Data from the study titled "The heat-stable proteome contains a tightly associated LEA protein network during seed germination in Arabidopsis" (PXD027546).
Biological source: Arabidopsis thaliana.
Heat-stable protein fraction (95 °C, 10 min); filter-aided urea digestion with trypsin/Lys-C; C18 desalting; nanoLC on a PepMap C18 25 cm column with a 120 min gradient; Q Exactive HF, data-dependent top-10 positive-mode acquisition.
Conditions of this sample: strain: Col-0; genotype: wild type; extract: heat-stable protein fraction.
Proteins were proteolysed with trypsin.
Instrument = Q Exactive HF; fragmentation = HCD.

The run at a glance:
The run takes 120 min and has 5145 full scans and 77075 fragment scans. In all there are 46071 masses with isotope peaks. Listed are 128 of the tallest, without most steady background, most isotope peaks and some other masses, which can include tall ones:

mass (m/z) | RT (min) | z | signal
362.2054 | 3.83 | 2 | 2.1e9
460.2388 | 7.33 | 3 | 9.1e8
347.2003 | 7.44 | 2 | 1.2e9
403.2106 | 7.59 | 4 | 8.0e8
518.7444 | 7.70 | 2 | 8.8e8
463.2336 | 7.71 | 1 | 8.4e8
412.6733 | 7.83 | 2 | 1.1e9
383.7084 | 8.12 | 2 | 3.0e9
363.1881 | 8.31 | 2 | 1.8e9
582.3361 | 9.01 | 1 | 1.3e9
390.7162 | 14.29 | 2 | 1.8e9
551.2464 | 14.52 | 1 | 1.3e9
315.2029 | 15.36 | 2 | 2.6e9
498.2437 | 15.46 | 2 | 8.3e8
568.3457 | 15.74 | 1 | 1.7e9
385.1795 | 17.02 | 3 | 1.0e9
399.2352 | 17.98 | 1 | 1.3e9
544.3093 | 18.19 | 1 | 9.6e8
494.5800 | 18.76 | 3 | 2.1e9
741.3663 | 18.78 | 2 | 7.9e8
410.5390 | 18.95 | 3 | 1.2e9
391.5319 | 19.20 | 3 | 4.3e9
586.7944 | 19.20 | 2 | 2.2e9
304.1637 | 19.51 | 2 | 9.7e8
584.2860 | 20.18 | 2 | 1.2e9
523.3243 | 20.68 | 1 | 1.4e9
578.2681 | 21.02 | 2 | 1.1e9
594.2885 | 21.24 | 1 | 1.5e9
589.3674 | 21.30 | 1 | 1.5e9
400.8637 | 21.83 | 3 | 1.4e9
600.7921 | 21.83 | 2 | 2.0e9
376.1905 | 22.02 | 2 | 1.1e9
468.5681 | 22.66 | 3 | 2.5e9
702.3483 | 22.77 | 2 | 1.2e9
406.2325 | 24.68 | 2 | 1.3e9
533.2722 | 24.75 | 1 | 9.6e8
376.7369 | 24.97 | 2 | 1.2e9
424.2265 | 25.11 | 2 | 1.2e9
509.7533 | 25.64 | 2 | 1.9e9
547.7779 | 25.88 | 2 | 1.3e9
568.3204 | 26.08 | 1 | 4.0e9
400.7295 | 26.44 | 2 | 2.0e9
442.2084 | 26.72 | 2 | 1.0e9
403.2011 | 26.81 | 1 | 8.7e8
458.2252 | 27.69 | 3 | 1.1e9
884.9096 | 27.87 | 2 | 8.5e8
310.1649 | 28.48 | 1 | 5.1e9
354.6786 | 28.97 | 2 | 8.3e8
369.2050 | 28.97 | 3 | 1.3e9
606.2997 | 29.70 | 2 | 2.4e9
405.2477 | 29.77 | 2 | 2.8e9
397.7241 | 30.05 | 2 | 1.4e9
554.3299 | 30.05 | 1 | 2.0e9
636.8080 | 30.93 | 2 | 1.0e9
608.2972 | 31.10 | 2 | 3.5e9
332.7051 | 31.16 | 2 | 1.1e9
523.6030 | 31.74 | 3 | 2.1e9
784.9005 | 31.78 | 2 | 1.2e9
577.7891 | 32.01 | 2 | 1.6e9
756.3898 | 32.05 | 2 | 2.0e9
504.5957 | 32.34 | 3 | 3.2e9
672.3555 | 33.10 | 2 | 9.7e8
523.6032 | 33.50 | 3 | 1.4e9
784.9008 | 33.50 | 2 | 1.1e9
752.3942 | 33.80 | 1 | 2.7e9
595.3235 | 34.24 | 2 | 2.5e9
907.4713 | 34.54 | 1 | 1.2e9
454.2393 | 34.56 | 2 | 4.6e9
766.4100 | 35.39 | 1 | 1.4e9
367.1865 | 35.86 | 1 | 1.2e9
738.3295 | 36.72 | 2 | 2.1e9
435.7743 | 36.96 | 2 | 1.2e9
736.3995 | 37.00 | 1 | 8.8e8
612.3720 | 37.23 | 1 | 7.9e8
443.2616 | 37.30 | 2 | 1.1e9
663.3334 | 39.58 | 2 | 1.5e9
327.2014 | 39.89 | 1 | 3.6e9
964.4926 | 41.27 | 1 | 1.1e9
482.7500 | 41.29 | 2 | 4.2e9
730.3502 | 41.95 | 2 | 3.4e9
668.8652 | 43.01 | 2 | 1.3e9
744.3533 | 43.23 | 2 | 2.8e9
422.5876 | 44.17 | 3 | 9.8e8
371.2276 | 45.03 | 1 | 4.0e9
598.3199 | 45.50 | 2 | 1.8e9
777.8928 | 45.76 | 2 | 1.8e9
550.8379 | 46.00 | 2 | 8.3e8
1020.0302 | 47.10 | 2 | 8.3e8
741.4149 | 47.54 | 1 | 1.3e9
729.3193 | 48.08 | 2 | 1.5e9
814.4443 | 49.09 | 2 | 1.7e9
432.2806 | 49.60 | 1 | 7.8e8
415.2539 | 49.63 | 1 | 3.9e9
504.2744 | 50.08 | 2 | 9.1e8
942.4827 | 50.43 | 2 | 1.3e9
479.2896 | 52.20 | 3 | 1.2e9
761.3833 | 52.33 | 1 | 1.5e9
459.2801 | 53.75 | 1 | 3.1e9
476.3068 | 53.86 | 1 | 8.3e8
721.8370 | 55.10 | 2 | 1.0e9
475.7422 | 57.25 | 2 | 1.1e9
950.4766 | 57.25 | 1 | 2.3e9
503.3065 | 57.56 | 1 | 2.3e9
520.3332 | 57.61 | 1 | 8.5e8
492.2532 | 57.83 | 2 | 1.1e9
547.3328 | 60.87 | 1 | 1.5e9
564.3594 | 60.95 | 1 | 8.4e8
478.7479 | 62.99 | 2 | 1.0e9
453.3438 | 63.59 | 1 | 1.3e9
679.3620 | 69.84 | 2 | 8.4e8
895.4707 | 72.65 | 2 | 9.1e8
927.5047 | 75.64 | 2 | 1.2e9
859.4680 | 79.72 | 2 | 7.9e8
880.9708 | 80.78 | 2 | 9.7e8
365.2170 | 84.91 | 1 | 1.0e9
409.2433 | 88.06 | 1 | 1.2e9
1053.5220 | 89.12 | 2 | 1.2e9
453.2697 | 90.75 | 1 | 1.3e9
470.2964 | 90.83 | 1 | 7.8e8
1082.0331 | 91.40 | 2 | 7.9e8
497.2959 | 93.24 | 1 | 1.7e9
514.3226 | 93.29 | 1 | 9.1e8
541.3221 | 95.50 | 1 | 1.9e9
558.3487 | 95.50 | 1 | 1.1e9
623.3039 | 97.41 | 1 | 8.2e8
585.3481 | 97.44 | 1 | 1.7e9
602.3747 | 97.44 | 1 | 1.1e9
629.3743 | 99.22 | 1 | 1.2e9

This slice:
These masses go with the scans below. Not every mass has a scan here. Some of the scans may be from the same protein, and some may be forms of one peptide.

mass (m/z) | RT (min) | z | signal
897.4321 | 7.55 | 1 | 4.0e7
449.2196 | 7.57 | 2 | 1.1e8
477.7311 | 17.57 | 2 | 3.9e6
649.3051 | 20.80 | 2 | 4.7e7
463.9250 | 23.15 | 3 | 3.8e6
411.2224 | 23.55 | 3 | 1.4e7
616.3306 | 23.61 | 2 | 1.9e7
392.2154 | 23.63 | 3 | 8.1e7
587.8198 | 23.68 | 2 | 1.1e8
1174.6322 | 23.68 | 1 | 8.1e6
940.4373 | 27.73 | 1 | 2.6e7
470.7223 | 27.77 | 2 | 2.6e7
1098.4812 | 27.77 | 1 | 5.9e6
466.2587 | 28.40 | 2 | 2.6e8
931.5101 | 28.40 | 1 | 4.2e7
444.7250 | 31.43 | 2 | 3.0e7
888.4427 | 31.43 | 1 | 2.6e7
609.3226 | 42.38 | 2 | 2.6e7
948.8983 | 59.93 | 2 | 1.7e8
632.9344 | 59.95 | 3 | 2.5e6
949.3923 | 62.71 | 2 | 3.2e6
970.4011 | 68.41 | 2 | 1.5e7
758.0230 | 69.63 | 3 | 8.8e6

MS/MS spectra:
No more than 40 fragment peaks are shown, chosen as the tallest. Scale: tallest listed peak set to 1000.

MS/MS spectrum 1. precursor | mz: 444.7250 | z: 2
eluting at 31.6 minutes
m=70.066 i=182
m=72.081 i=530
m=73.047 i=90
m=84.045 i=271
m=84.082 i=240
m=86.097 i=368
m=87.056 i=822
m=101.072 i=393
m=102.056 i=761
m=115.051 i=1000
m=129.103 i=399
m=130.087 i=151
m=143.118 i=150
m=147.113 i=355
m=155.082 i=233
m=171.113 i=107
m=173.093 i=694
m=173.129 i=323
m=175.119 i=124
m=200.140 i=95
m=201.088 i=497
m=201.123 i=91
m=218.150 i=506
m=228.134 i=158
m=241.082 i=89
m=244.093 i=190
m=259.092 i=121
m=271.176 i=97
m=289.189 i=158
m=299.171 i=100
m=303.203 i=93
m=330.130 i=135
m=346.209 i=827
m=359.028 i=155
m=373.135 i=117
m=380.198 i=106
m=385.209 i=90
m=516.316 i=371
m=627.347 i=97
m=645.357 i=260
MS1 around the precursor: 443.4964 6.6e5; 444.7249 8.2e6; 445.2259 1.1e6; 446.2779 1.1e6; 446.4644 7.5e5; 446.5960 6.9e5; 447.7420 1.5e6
Ions assigned: y1 +K (147.113) | y2 +A (218.150) | y3 +A (289.189) | y4 +G (346.209) | y6 +AV (516.316) | y7 +E (645.357) | b1 +[Carbamyl]-A (115.051) | b2 +E (244.093) | b3 +E (373.135) | y1-H2O (129.103) | y1-NH3 (130.087) | y2-H2O (200.140) | y2-NH3 (201.123) | y3-H2O (271.176) | y7-H2O (627.347) | a1 (87.056) | int(AV-CO) (143.118) | int(AV) (171.113) | int(EA-CO) (173.093) | int(EA) (201.088) | int(AVG) (228.134) | int(EE-H2O) (241.082) | int(EE) (259.092) | int(AVGA) (299.171) | int(EEA) (330.130) | imm. V (72.081) | imm. E-H2O (84.045) | imm. K-NH3 (84.082) | imm. E (102.056)
Matches:
1. [Carbamyl]-AEEAVGAAK [90%]

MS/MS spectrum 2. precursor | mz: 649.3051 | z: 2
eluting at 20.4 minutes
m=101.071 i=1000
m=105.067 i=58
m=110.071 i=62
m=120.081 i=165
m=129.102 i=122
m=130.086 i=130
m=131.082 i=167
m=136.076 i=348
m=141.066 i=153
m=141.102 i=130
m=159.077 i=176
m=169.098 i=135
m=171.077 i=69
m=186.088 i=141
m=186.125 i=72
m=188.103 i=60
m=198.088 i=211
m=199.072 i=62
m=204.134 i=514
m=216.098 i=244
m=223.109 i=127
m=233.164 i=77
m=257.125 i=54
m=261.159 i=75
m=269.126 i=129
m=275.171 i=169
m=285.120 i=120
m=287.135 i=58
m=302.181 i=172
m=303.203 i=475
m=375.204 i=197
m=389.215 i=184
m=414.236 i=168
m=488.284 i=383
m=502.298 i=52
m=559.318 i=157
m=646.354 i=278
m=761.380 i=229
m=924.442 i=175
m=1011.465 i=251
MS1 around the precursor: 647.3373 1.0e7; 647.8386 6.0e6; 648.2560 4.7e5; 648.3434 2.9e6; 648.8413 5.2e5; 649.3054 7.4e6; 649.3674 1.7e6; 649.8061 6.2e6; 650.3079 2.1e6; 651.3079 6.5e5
Ions assigned: nothing assigned
Matches: no peptide assigned

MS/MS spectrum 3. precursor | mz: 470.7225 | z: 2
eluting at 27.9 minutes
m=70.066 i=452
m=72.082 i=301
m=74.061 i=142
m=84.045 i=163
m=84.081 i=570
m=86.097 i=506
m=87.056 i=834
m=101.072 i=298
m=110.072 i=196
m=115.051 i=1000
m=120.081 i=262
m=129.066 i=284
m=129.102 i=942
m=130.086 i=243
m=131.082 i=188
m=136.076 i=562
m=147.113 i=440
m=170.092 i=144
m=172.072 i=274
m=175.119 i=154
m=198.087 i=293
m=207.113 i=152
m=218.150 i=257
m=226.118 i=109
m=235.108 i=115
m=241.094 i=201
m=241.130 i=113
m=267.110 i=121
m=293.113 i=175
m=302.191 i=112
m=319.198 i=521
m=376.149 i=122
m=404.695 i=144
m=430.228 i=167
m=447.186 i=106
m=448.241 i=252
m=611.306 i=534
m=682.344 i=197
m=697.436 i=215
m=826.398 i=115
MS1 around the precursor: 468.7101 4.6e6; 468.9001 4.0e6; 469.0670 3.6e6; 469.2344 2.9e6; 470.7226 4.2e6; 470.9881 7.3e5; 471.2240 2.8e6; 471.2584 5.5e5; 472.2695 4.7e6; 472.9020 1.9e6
Ions assigned: y1 +K (147.113) | y2 +A (218.150) | y3 +T (319.198) | y4 +E (448.241) | y5 +Y (611.306) | y6 +A (682.344) | y8 +GS (826.398) | b1 +[Carbamyl]-A (115.051) | b2 +G (172.072) | y1-H2O (129.102) | y1-NH3 (130.086) | y4-H2O (430.228) | y8-H2O++ (404.695) | b3-H2O (241.094) | a1 (87.056) | int(AY-CO) (207.113) | int(AY) (235.108) | int(YE) (293.113) | imm. T (74.061) | imm. E-H2O (84.045) | imm. K-NH3 (84.081) | imm. Y (136.076)
Matches:
1. [Carbamyl]-AGSAYETAK [90%]

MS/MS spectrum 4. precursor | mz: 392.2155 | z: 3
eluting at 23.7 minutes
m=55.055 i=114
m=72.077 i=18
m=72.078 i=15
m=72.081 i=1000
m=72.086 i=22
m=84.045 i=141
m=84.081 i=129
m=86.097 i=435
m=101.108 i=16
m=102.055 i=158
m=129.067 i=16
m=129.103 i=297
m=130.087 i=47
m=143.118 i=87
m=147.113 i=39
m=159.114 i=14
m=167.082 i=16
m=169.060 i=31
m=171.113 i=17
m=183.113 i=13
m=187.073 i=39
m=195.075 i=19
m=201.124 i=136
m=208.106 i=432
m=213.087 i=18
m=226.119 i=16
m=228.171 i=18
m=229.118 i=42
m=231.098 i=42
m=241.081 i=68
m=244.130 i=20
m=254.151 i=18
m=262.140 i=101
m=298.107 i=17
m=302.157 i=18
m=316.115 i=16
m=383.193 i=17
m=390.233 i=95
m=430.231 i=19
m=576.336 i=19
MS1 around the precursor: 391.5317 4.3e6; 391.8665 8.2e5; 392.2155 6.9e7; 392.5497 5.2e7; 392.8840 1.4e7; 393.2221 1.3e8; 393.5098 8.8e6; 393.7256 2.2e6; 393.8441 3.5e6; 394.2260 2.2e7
Ions assigned: y1 +K (147.113) | y2 +D (262.140) | y3 +K (390.233) | y5 +SV (576.336) | b2 +VE (229.118) | y1-H2O (129.103) | y1-NH3 (130.087) | y2-H2O (244.130) | a2 (201.124) | int(GL-CO) (143.118) | int(EG-H2O) (169.060) | int(GL) (171.113) | int(EG) (187.073) | int(VK) (228.171) | int(EEG) (316.115) | int(SVKD) (430.231) | imm. V (72.081) | imm. E-H2O (84.045) | imm. K-NH3 (84.081) | imm. L/I (86.097) | imm. K (101.108) | imm. E (102.055)
Matches:
1. VEEGLASVKDK [98%]

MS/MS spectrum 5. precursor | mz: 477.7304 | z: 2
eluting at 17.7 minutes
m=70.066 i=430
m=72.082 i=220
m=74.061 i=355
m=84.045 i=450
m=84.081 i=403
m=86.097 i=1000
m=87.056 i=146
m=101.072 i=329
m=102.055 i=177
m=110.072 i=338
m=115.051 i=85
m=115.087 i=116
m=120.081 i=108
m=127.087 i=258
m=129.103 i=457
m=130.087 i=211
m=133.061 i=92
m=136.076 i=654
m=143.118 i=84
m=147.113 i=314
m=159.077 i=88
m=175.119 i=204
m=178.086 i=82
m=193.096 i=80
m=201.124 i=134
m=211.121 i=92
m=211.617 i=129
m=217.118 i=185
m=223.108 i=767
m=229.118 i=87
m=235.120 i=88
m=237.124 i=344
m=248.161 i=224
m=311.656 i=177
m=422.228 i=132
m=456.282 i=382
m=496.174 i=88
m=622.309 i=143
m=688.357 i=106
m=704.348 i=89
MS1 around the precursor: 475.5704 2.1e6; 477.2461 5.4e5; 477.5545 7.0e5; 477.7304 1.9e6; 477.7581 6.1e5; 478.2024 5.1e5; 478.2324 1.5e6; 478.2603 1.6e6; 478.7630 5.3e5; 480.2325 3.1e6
Ions assigned: y1 +K (147.113) | y7 (704.348) | y1-H2O (129.103) | y1-NH3 (130.087) | a2 (223.108) | imm. V (72.082) | imm. Q-NH3 (84.045) | imm. K-NH3 (84.081) | imm. Q (101.072) | imm. Y (136.076)
Matches:
1. SYDSAGQVK [45%]

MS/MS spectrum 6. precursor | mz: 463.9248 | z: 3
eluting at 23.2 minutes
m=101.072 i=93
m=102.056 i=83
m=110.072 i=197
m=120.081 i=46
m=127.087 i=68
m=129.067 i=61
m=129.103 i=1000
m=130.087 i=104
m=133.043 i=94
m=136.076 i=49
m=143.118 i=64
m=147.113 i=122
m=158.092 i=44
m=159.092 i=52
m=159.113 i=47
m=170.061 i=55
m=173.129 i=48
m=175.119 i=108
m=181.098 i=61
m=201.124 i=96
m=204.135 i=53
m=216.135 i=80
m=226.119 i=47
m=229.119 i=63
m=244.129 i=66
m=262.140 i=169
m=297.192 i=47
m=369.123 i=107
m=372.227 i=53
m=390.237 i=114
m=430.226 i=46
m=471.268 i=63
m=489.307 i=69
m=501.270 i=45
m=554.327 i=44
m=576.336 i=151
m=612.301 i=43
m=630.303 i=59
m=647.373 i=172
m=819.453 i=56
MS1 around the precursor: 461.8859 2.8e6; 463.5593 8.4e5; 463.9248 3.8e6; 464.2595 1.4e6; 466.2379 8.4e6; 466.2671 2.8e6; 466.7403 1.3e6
Compared with scan 4, this peptide measures about 215.13 Da heavier. The peaks in common include that scan's y1, y2, y3 and y5.
Ions assigned: y1 +K (147.113) | y2 +D (262.140) | y3 +K (390.237) | y4 +V (489.307) | y5 +S (576.336) | y6 +A (647.373) | b2 +SK (216.135) | y1-H2O (129.103) | y1-NH3 (130.087) | y2-H2O (244.129) | y3-H2O (372.227) | b3-H2O (297.192) | b6-H2O (612.301) | imm. E (102.056)
Matches:
1. SKVEEGLASVKDK [99%]

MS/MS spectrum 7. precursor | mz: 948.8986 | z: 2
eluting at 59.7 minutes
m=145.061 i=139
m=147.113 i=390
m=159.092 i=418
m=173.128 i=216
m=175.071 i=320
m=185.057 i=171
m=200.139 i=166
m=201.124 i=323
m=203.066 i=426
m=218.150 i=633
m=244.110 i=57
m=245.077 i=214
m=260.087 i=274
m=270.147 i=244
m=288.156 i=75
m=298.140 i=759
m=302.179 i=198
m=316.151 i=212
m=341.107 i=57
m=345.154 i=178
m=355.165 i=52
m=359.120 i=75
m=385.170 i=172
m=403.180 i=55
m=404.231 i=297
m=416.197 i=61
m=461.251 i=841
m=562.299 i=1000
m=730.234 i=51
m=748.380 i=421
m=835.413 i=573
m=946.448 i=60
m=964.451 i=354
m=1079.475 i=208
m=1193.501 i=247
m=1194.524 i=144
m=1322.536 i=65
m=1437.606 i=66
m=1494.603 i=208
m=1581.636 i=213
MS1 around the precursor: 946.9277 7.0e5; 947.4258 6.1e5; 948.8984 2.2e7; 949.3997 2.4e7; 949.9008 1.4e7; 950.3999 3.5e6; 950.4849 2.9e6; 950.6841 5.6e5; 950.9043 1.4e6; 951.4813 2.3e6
Ions assigned: y1 +K (147.113) | y2 +A (218.150) | y3 +W (404.231) | y4 +G (461.251) | y5 +T (562.299) | y6 +W (748.380) | y7 +S (835.413) | y8 +E (964.451) | y9 +D (1079.475) | y10 +N (1193.501) | y12 +DE (1437.606) | y13 +G (1494.603) | y14 +S (1581.636) | b2 +DS (203.066) | b3 +L (316.151) | b4 +S (403.180) | y2-H2O (200.139) | y2-NH3 (201.124) | y8-H2O (946.448) | b2-H2O (185.057) | b3-H2O (298.140) | b4-H2O (385.170) | a2 (175.071) | a3 (288.156) | int(SG) (145.061) | int(GW) (244.110) | int(DE) (245.077) | int(SGD) (260.087) | int(DEN-H2O) (341.107) | int(WTG) (345.154) | int(DEN) (359.120) | imm. W (159.092)
Matches:
1. DSLSGDENDESWTGWAK [99%]

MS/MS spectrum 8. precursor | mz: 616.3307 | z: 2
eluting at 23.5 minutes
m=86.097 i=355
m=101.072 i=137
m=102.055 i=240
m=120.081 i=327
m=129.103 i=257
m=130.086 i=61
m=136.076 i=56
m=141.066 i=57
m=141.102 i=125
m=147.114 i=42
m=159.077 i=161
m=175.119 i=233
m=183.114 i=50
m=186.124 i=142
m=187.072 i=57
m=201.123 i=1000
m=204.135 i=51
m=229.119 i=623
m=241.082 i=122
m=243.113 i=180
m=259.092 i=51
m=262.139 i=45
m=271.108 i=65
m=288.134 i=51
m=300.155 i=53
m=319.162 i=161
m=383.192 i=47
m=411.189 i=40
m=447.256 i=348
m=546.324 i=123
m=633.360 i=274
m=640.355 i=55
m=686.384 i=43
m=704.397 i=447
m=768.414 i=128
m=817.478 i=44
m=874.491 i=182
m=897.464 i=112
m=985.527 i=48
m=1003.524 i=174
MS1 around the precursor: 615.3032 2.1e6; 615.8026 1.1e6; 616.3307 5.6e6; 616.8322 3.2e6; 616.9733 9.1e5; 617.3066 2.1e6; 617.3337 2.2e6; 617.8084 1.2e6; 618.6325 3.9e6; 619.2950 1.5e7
Ions assigned: y1 +K (147.114) | y2 +D[Carbamidomethyl] (319.162) | y3 +K (447.256) | y4 +V (546.324) | y5 +S (633.360) | y6 +A (704.397) | y7 +L (817.478) | y8 +G (874.491) | y9 +E (1003.524) | b2 +VE (229.119) | y1-H2O (129.103) | y1-NH3 (130.086) | y6-H2O (686.384) | y9-H2O (985.527) | a2 (201.123) | int(AS-H2O) (141.066) | int(AS) (159.077) | int(EG) (187.072) | int(EE-H2O) (241.082) | int(EE) (259.092) | int(EGL) (300.155) | imm. L/I (86.097) | imm. E (102.055)
Matches:
1. VEEGLASVKD[Carbamidomethyl]K [45%]
2. VEEGLASVK[Carbamidomethyl]DK [25%]

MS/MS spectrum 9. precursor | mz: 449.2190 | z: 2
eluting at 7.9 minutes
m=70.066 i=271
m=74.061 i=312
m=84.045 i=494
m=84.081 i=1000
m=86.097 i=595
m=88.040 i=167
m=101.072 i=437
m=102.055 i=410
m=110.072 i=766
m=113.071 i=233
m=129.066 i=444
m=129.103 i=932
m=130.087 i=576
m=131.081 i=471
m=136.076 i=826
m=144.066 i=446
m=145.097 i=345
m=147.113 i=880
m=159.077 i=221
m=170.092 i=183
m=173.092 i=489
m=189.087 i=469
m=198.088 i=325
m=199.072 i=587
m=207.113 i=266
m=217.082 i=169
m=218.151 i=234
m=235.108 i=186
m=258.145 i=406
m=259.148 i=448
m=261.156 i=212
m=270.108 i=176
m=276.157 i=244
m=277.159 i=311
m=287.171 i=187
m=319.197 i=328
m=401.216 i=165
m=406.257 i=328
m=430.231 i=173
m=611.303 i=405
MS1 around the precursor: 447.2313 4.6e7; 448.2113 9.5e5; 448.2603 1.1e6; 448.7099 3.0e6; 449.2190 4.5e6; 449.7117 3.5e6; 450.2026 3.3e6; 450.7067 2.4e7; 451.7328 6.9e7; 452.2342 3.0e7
Against scan 3, this peptide measures about 43.01 Da lighter. The peaks in common include that scan's y1, y2, y3 and y5. Shifted by that mass: scan 3's b2 to 129.066.
Ions assigned: y1 +K (147.113) | y2 +A (218.151) | y3 +T (319.197) | y5 +YE (611.303) | b2 +AG (129.066) | y1-H2O (129.103) | y1-NH3 (130.087) | y4-H2O (430.231) | b3-H2O (198.088) | a2 (101.072) | imm. T (74.061) | imm. E-H2O (84.045) | imm. K-NH3 (84.081) | imm. E (102.055) | imm. Y (136.076)
Matches:
1. AGSAYETAK [99%]

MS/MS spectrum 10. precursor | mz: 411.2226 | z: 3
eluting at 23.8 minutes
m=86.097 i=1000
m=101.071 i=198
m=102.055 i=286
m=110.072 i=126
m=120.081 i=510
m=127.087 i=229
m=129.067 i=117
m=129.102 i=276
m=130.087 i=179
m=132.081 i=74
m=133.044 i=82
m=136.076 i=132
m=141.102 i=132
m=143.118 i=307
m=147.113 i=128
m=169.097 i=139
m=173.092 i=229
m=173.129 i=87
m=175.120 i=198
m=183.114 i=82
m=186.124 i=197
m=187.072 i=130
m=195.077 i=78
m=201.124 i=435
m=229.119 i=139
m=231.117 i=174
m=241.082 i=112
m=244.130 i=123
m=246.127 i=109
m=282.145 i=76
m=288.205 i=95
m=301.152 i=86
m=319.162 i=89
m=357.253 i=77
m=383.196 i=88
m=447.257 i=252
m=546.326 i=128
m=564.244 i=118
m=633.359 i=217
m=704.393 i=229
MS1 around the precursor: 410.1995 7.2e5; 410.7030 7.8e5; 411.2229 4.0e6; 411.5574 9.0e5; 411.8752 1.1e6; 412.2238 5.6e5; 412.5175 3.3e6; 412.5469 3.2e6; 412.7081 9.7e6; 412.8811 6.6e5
Compared with scan 4, this peptide measures about 57.02 Da heavier. Shared peaks include that scan's b2 and y1. Shifted by that mass: that scan's y2 to 319.162, y3 to 447.257, y5 to 633.359.
Ions assigned: y1 +K (147.113) | y2 +D[Carbamidomethyl] (319.162) | y3 +K (447.257) | y4 +V (546.326) | y5 +S (633.359) | y6 +A (704.393) | b2 +VE (229.119) | y1-H2O (129.102) | y1-NH3 (130.087) | y2-H2O (301.152) | a2 (201.124) | imm. L/I (86.097) | imm. E (102.055)
Matches:
1. VEEGLASVKD[Carbamidomethyl]K [75%]

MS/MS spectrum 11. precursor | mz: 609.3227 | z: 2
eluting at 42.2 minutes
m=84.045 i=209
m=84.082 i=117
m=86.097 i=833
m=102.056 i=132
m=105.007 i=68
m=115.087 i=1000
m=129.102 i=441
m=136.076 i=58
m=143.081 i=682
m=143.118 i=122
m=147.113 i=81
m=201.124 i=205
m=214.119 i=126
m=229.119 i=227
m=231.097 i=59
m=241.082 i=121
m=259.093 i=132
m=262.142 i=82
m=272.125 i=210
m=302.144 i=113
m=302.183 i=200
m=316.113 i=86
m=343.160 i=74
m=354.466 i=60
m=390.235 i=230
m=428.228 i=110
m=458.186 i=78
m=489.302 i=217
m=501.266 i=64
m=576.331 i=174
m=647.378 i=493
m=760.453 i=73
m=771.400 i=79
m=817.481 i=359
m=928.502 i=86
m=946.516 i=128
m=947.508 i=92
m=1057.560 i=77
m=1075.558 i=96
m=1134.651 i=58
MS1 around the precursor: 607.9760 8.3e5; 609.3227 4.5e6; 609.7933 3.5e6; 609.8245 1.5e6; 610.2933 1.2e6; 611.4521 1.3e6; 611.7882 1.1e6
Relative to scan 4, this peptide measures about 43.01 Da heavier. The peaks in common include scan 4's y1, y2, y3 and y5. Shifted by that mass: that scan's b2 to 272.125.
Ions assigned: y1 +K (147.113) | y2 +D (262.142) | y3 +K (390.235) | y4 +V (489.302) | y5 +S (576.331) | y6 +A (647.378) | y7 +L (760.453) | y8 +G (817.481) | y9 +E (946.516) | y10 +E (1075.558) | b1 +[Carbamyl]-V (143.081) | b2 +E (272.125) | b4 +EG (458.186) | y1-H2O (129.102) | y9-H2O (928.502) | y10-H2O (1057.560) | a1 (115.087) | int(EE-CO) (231.097) | int(EE-H2O) (241.082) | int(EE) (259.093) | int(EEG) (316.113) | imm. E-H2O (84.045) | imm. K-NH3 (84.082) | imm. L/I (86.097) | imm. E (102.056)
Matches:
1. [Carbamyl]-VEEGLASVKDK [90%]

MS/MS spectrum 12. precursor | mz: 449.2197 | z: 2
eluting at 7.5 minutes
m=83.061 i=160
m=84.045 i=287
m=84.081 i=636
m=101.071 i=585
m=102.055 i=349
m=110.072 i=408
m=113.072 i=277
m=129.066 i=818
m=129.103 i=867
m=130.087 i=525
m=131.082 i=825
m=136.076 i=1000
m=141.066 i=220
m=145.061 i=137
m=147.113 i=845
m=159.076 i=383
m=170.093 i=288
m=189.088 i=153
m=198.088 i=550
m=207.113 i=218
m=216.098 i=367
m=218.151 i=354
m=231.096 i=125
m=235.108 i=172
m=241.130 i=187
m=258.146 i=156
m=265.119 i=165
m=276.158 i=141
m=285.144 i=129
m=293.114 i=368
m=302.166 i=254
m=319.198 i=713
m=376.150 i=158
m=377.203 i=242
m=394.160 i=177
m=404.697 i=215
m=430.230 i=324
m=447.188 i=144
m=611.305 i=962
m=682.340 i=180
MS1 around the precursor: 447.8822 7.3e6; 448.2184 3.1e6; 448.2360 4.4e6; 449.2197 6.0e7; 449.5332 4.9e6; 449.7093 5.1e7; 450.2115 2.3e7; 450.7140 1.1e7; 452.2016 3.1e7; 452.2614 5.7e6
Same precursor as scan 9 and at about the same time. The peaks in common include that scan's b2, y1, y2, y3 and y5.
Ions assigned: y1 +K (147.113) | y2 +A (218.151) | y3 +T (319.198) | y5 +YE (611.305) | y6 +A (682.340) | b2 +AG (129.066) | b3 +S (216.098) | y1-H2O (129.103) | y1-NH3 (130.087) | y4-H2O (430.230) | y8-H2O++ (404.697) | b3-H2O (198.088) | a2 (101.071) | int(SA-CO) (131.082) | int(SA-H2O) (141.066) | int(GS) (145.061) | int(SA) (159.076) | int(AY-CO) (207.113) | int(ET) (231.096) | int(AY) (235.108) | int(YE-CO) (265.119) | int(YE) (293.114) | int(YET-H2O) (376.150) | int(YET) (394.160) | imm. E-H2O (84.045) | imm. K-NH3 (84.081) | imm. E (102.055) | imm. Y (136.076)
Matches:
1. AGSAYETAK [99%]

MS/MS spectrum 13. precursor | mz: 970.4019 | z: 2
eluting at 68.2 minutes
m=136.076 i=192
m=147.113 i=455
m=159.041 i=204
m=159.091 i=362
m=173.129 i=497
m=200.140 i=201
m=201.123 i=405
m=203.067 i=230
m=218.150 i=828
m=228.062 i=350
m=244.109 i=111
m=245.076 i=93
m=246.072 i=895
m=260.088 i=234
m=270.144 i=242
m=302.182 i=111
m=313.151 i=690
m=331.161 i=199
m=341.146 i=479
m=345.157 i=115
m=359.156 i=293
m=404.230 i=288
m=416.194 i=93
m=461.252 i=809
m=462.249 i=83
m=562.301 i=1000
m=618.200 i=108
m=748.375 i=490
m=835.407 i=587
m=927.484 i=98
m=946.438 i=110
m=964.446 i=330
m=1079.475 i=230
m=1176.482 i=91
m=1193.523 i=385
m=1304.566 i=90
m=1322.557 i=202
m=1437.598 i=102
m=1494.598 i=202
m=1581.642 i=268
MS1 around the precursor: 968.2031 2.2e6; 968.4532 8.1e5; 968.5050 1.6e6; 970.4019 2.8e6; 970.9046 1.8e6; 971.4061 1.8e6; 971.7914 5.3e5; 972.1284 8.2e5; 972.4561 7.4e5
Relative to scan 7, the neutral mass is about 43.01 Da heavier. The peaks in common include scan 7's y6, y7, y8, y9, y10, y12, y13 and y14. Moved by the same mass: that scan's b2 to 246.072, b3 to 359.156.
Ions assigned: y1 +K (147.113) | y2 +A (218.150) | y3 +W (404.230) | y4 +G (461.252) | y5 +T (562.301) | y6 +W (748.375) | y7 +S (835.407) | y8 +E (964.446) | y9 +D (1079.475) | y10 +N (1193.523) | y11 +E (1322.557) | y12 +D (1437.598) | y13 +G (1494.598) | y14 +S (1581.642) | b1 +[Carbamyl]-D (159.041) | b2 +S (246.072) | b3 +L (359.156) | y2-H2O (200.140) | y2-NH3 (201.123) | y8-H2O (946.438) | y10-NH3 (1176.482) | y11-H2O (1304.566) | b2-H2O (228.062) | b3-H2O (341.146) | a3 (331.161) | int(GW) (244.109) | int(DE) (245.076) | int(SGD) (260.088) | int(WTG) (345.157) | int(TGWA) (416.194) | imm. W (159.091)
Matches:
1. [Carbamyl]-DSLSGDENDESWTGWAK [90%]

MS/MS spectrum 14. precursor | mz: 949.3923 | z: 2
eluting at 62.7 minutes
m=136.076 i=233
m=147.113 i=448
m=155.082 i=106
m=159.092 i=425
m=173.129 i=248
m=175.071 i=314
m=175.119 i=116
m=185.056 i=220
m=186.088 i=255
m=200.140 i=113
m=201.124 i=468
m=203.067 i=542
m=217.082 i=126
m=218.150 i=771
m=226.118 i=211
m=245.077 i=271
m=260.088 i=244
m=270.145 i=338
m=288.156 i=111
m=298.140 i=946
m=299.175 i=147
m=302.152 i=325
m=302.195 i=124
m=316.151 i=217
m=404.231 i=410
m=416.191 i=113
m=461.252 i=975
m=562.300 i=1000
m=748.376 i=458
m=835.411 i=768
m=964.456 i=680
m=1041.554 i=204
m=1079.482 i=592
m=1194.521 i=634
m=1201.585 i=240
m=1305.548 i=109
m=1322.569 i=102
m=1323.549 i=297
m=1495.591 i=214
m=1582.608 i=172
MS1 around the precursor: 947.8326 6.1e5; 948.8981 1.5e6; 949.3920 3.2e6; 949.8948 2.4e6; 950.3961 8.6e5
Against scan 7, the neutral mass is about 0.99 Da heavier. The peaks in common include that scan's y2, y3, y4, y5, y6, y7, y8 and y9. Shifted by that mass: scan 7's y13 to 1495.591.
Ions assigned: y1 +K (147.113) | y2 +A (218.150) | y3 +W (404.231) | y4 +G (461.252) | y5 +T (562.300) | y6 +W (748.376) | y7 +S (835.411) | y8 +E (964.456) | y9 +D (1079.482) | y10 +N[Deamidated] (1194.521) | y11 +E (1323.549) | y13 +GD (1495.591) | b2 +DS (203.067) | b3 +L (316.151) | y2-H2O (200.140) | y2-NH3 (201.124) | y11-H2O (1305.548) | b2-H2O (185.056) | b3-H2O (298.140) | a2 (175.071) | a3 (288.156) | int(ES) (217.082) | int(DE) (245.077) | int(SGD) (260.088) | int(TGWA) (416.191) | imm. W (159.092)
Matches:
1. DSLSGDEN[Deamidated]DESWTGWAK [99%]

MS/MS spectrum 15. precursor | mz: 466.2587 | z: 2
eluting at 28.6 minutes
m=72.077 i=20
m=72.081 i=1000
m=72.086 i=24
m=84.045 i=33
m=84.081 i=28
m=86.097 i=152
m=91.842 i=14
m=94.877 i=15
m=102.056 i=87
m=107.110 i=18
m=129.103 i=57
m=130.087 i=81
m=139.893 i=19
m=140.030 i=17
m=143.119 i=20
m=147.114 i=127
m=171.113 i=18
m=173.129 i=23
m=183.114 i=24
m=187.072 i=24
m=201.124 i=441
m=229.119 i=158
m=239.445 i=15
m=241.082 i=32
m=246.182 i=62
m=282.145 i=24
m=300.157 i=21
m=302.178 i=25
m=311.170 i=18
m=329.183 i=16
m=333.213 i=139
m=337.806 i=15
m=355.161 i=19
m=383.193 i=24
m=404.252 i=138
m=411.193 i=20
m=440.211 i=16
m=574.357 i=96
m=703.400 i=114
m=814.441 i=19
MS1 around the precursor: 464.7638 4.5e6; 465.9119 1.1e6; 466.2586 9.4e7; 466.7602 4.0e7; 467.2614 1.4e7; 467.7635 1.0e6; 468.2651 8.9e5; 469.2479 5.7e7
Against scan 4, this peptide measures about 243.12 Da lighter. The peaks in common include that scan's b2 and y1. Moved by the same mass: scan 4's y5 to 333.213 (y3 here).
Ions assigned: y1 +K (147.114) | y2 +V (246.182) | y3 +S (333.213) | y4 +A (404.252) | y6 +GL (574.357) | y7 +E (703.400) | b2 +VE (229.119) | y1-H2O (129.103) | y1-NH3 (130.087) | a2 (201.124) | int(GL-CO) (143.119) | int(GL) (171.113) | int(EG) (187.072) | int(EGL-H2O) (282.145) | int(EGL) (300.157) | int(GLAS) (329.183) | imm. V (72.081) | imm. E-H2O (84.045) | imm. K-NH3 (84.081) | imm. L/I (86.097) | imm. E (102.056)
Matches:
1. VEEGLASVK [99%]

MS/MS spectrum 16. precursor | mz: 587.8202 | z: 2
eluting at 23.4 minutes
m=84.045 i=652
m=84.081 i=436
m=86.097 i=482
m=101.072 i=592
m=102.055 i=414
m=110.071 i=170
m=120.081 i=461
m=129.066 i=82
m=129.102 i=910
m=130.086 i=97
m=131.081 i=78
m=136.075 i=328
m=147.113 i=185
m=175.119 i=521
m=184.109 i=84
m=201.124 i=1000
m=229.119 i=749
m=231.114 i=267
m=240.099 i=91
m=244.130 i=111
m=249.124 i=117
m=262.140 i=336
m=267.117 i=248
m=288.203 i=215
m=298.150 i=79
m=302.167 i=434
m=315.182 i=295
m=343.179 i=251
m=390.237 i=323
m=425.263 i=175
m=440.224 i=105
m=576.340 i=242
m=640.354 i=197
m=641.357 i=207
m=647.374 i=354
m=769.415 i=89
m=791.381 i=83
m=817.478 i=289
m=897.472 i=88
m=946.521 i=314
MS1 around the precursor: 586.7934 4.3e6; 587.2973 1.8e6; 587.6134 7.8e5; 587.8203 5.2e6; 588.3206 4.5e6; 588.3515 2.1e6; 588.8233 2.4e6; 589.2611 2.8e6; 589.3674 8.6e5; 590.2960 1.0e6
Same neutral mass as scan 4, at another charge and at about the same time. Recurring here: that scan's b2, y1, y2, y3 and y5.
Ions assigned: y1 +K (147.113) | y2 +D (262.140) | y3 +K (390.237) | y5 +SV (576.340) | y6 +A (647.374) | y8 +GL (817.478) | y9 +E (946.521) | b2 +VE (229.119) | y1-H2O (129.102) | y1-NH3 (130.086) | y2-H2O (244.130) | y6-H2O++ (315.182) | a2 (201.124) | imm. E-H2O (84.045) | imm. K-NH3 (84.081) | imm. L/I (86.097) | imm. E (102.055)
Matches:
1. VEEGLASVKDK [99%]

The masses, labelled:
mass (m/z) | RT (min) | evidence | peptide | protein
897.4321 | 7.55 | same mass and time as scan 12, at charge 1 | AGSAYETAK | Late embryogenesis abundant protein (LEA) family protein (F4J573)
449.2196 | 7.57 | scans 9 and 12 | AGSAYETAK | Late embryogenesis abundant protein (LEA) family protein (F4J573)
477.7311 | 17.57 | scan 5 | SYDSAGQVK (only a guess) | Late embryogenesis abundant protein (LEA) family protein (F4J573), if the peptide is right
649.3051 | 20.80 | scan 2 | unassigned | -
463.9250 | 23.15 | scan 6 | SKVEEGLASVKDK | Late embryogenesis abundant protein (LEA) family protein (F4J573)
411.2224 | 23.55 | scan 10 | VEEGLASVKD[Carbamidomethyl]K (uncertain) | Late embryogenesis abundant protein (LEA) family protein (F4J573), if the peptide is right
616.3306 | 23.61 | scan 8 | VEEGLASVKD[Carbamidomethyl]K (only a guess) | Late embryogenesis abundant protein (LEA) family protein (F4J573), if the peptide is right
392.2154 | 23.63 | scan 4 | VEEGLASVKDK | Late embryogenesis abundant protein (LEA) family protein (F4J573)
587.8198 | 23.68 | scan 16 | VEEGLASVKDK | Late embryogenesis abundant protein (LEA) family protein (F4J573)
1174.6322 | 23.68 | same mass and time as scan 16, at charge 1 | VEEGLASVKDK | Late embryogenesis abundant protein (LEA) family protein (F4J573)
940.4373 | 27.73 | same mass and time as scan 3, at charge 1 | [Carbamyl]-AGSAYETAK | Late embryogenesis abundant protein (LEA) family protein (F4J573)
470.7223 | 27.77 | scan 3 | [Carbamyl]-AGSAYETAK | Late embryogenesis abundant protein (LEA) family protein (F4J573)
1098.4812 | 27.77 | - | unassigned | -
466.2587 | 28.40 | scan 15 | VEEGLASVK | Late embryogenesis abundant protein (LEA) family protein (F4J573)
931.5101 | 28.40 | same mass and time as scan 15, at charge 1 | VEEGLASVK | Late embryogenesis abundant protein (LEA) family protein (F4J573)
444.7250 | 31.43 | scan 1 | [Carbamyl]-AEEAVGAAK | Late embryogenesis abundant protein (LEA) family protein (F4J573)
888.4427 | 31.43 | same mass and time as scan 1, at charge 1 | [Carbamyl]-AEEAVGAAK | Late embryogenesis abundant protein (LEA) family protein (F4J573)
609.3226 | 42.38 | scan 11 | [Carbamyl]-VEEGLASVKDK | Late embryogenesis abundant protein (LEA) family protein (F4J573)
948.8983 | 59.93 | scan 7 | DSLSGDENDESWTGWAK | Late embryogenesis abundant protein (LEA) family protein (F4J573)
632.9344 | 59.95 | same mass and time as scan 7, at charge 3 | DSLSGDENDESWTGWAK | Late embryogenesis abundant protein (LEA) family protein (F4J573)
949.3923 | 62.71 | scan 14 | DSLSGDEN[Deamidated]DESWTGWAK | Late embryogenesis abundant protein (LEA) family protein (F4J573)
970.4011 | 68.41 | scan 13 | [Carbamyl]-DSLSGDENDESWTGWAK | Late embryogenesis abundant protein (LEA) family protein (F4J573)
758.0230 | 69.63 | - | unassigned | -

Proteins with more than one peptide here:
- Scans 1, 3, 4, 6, 7, 9, 11, 12, 13, 14, 15 and 16: 6 peptides of Late embryogenesis abundant protein (LEA) family protein (At3g17520, F4J573). These scans cover residues 87-95, 98-119 and 143-159 of its 298 residues. Scans 5, 8 and 10 may belong here too.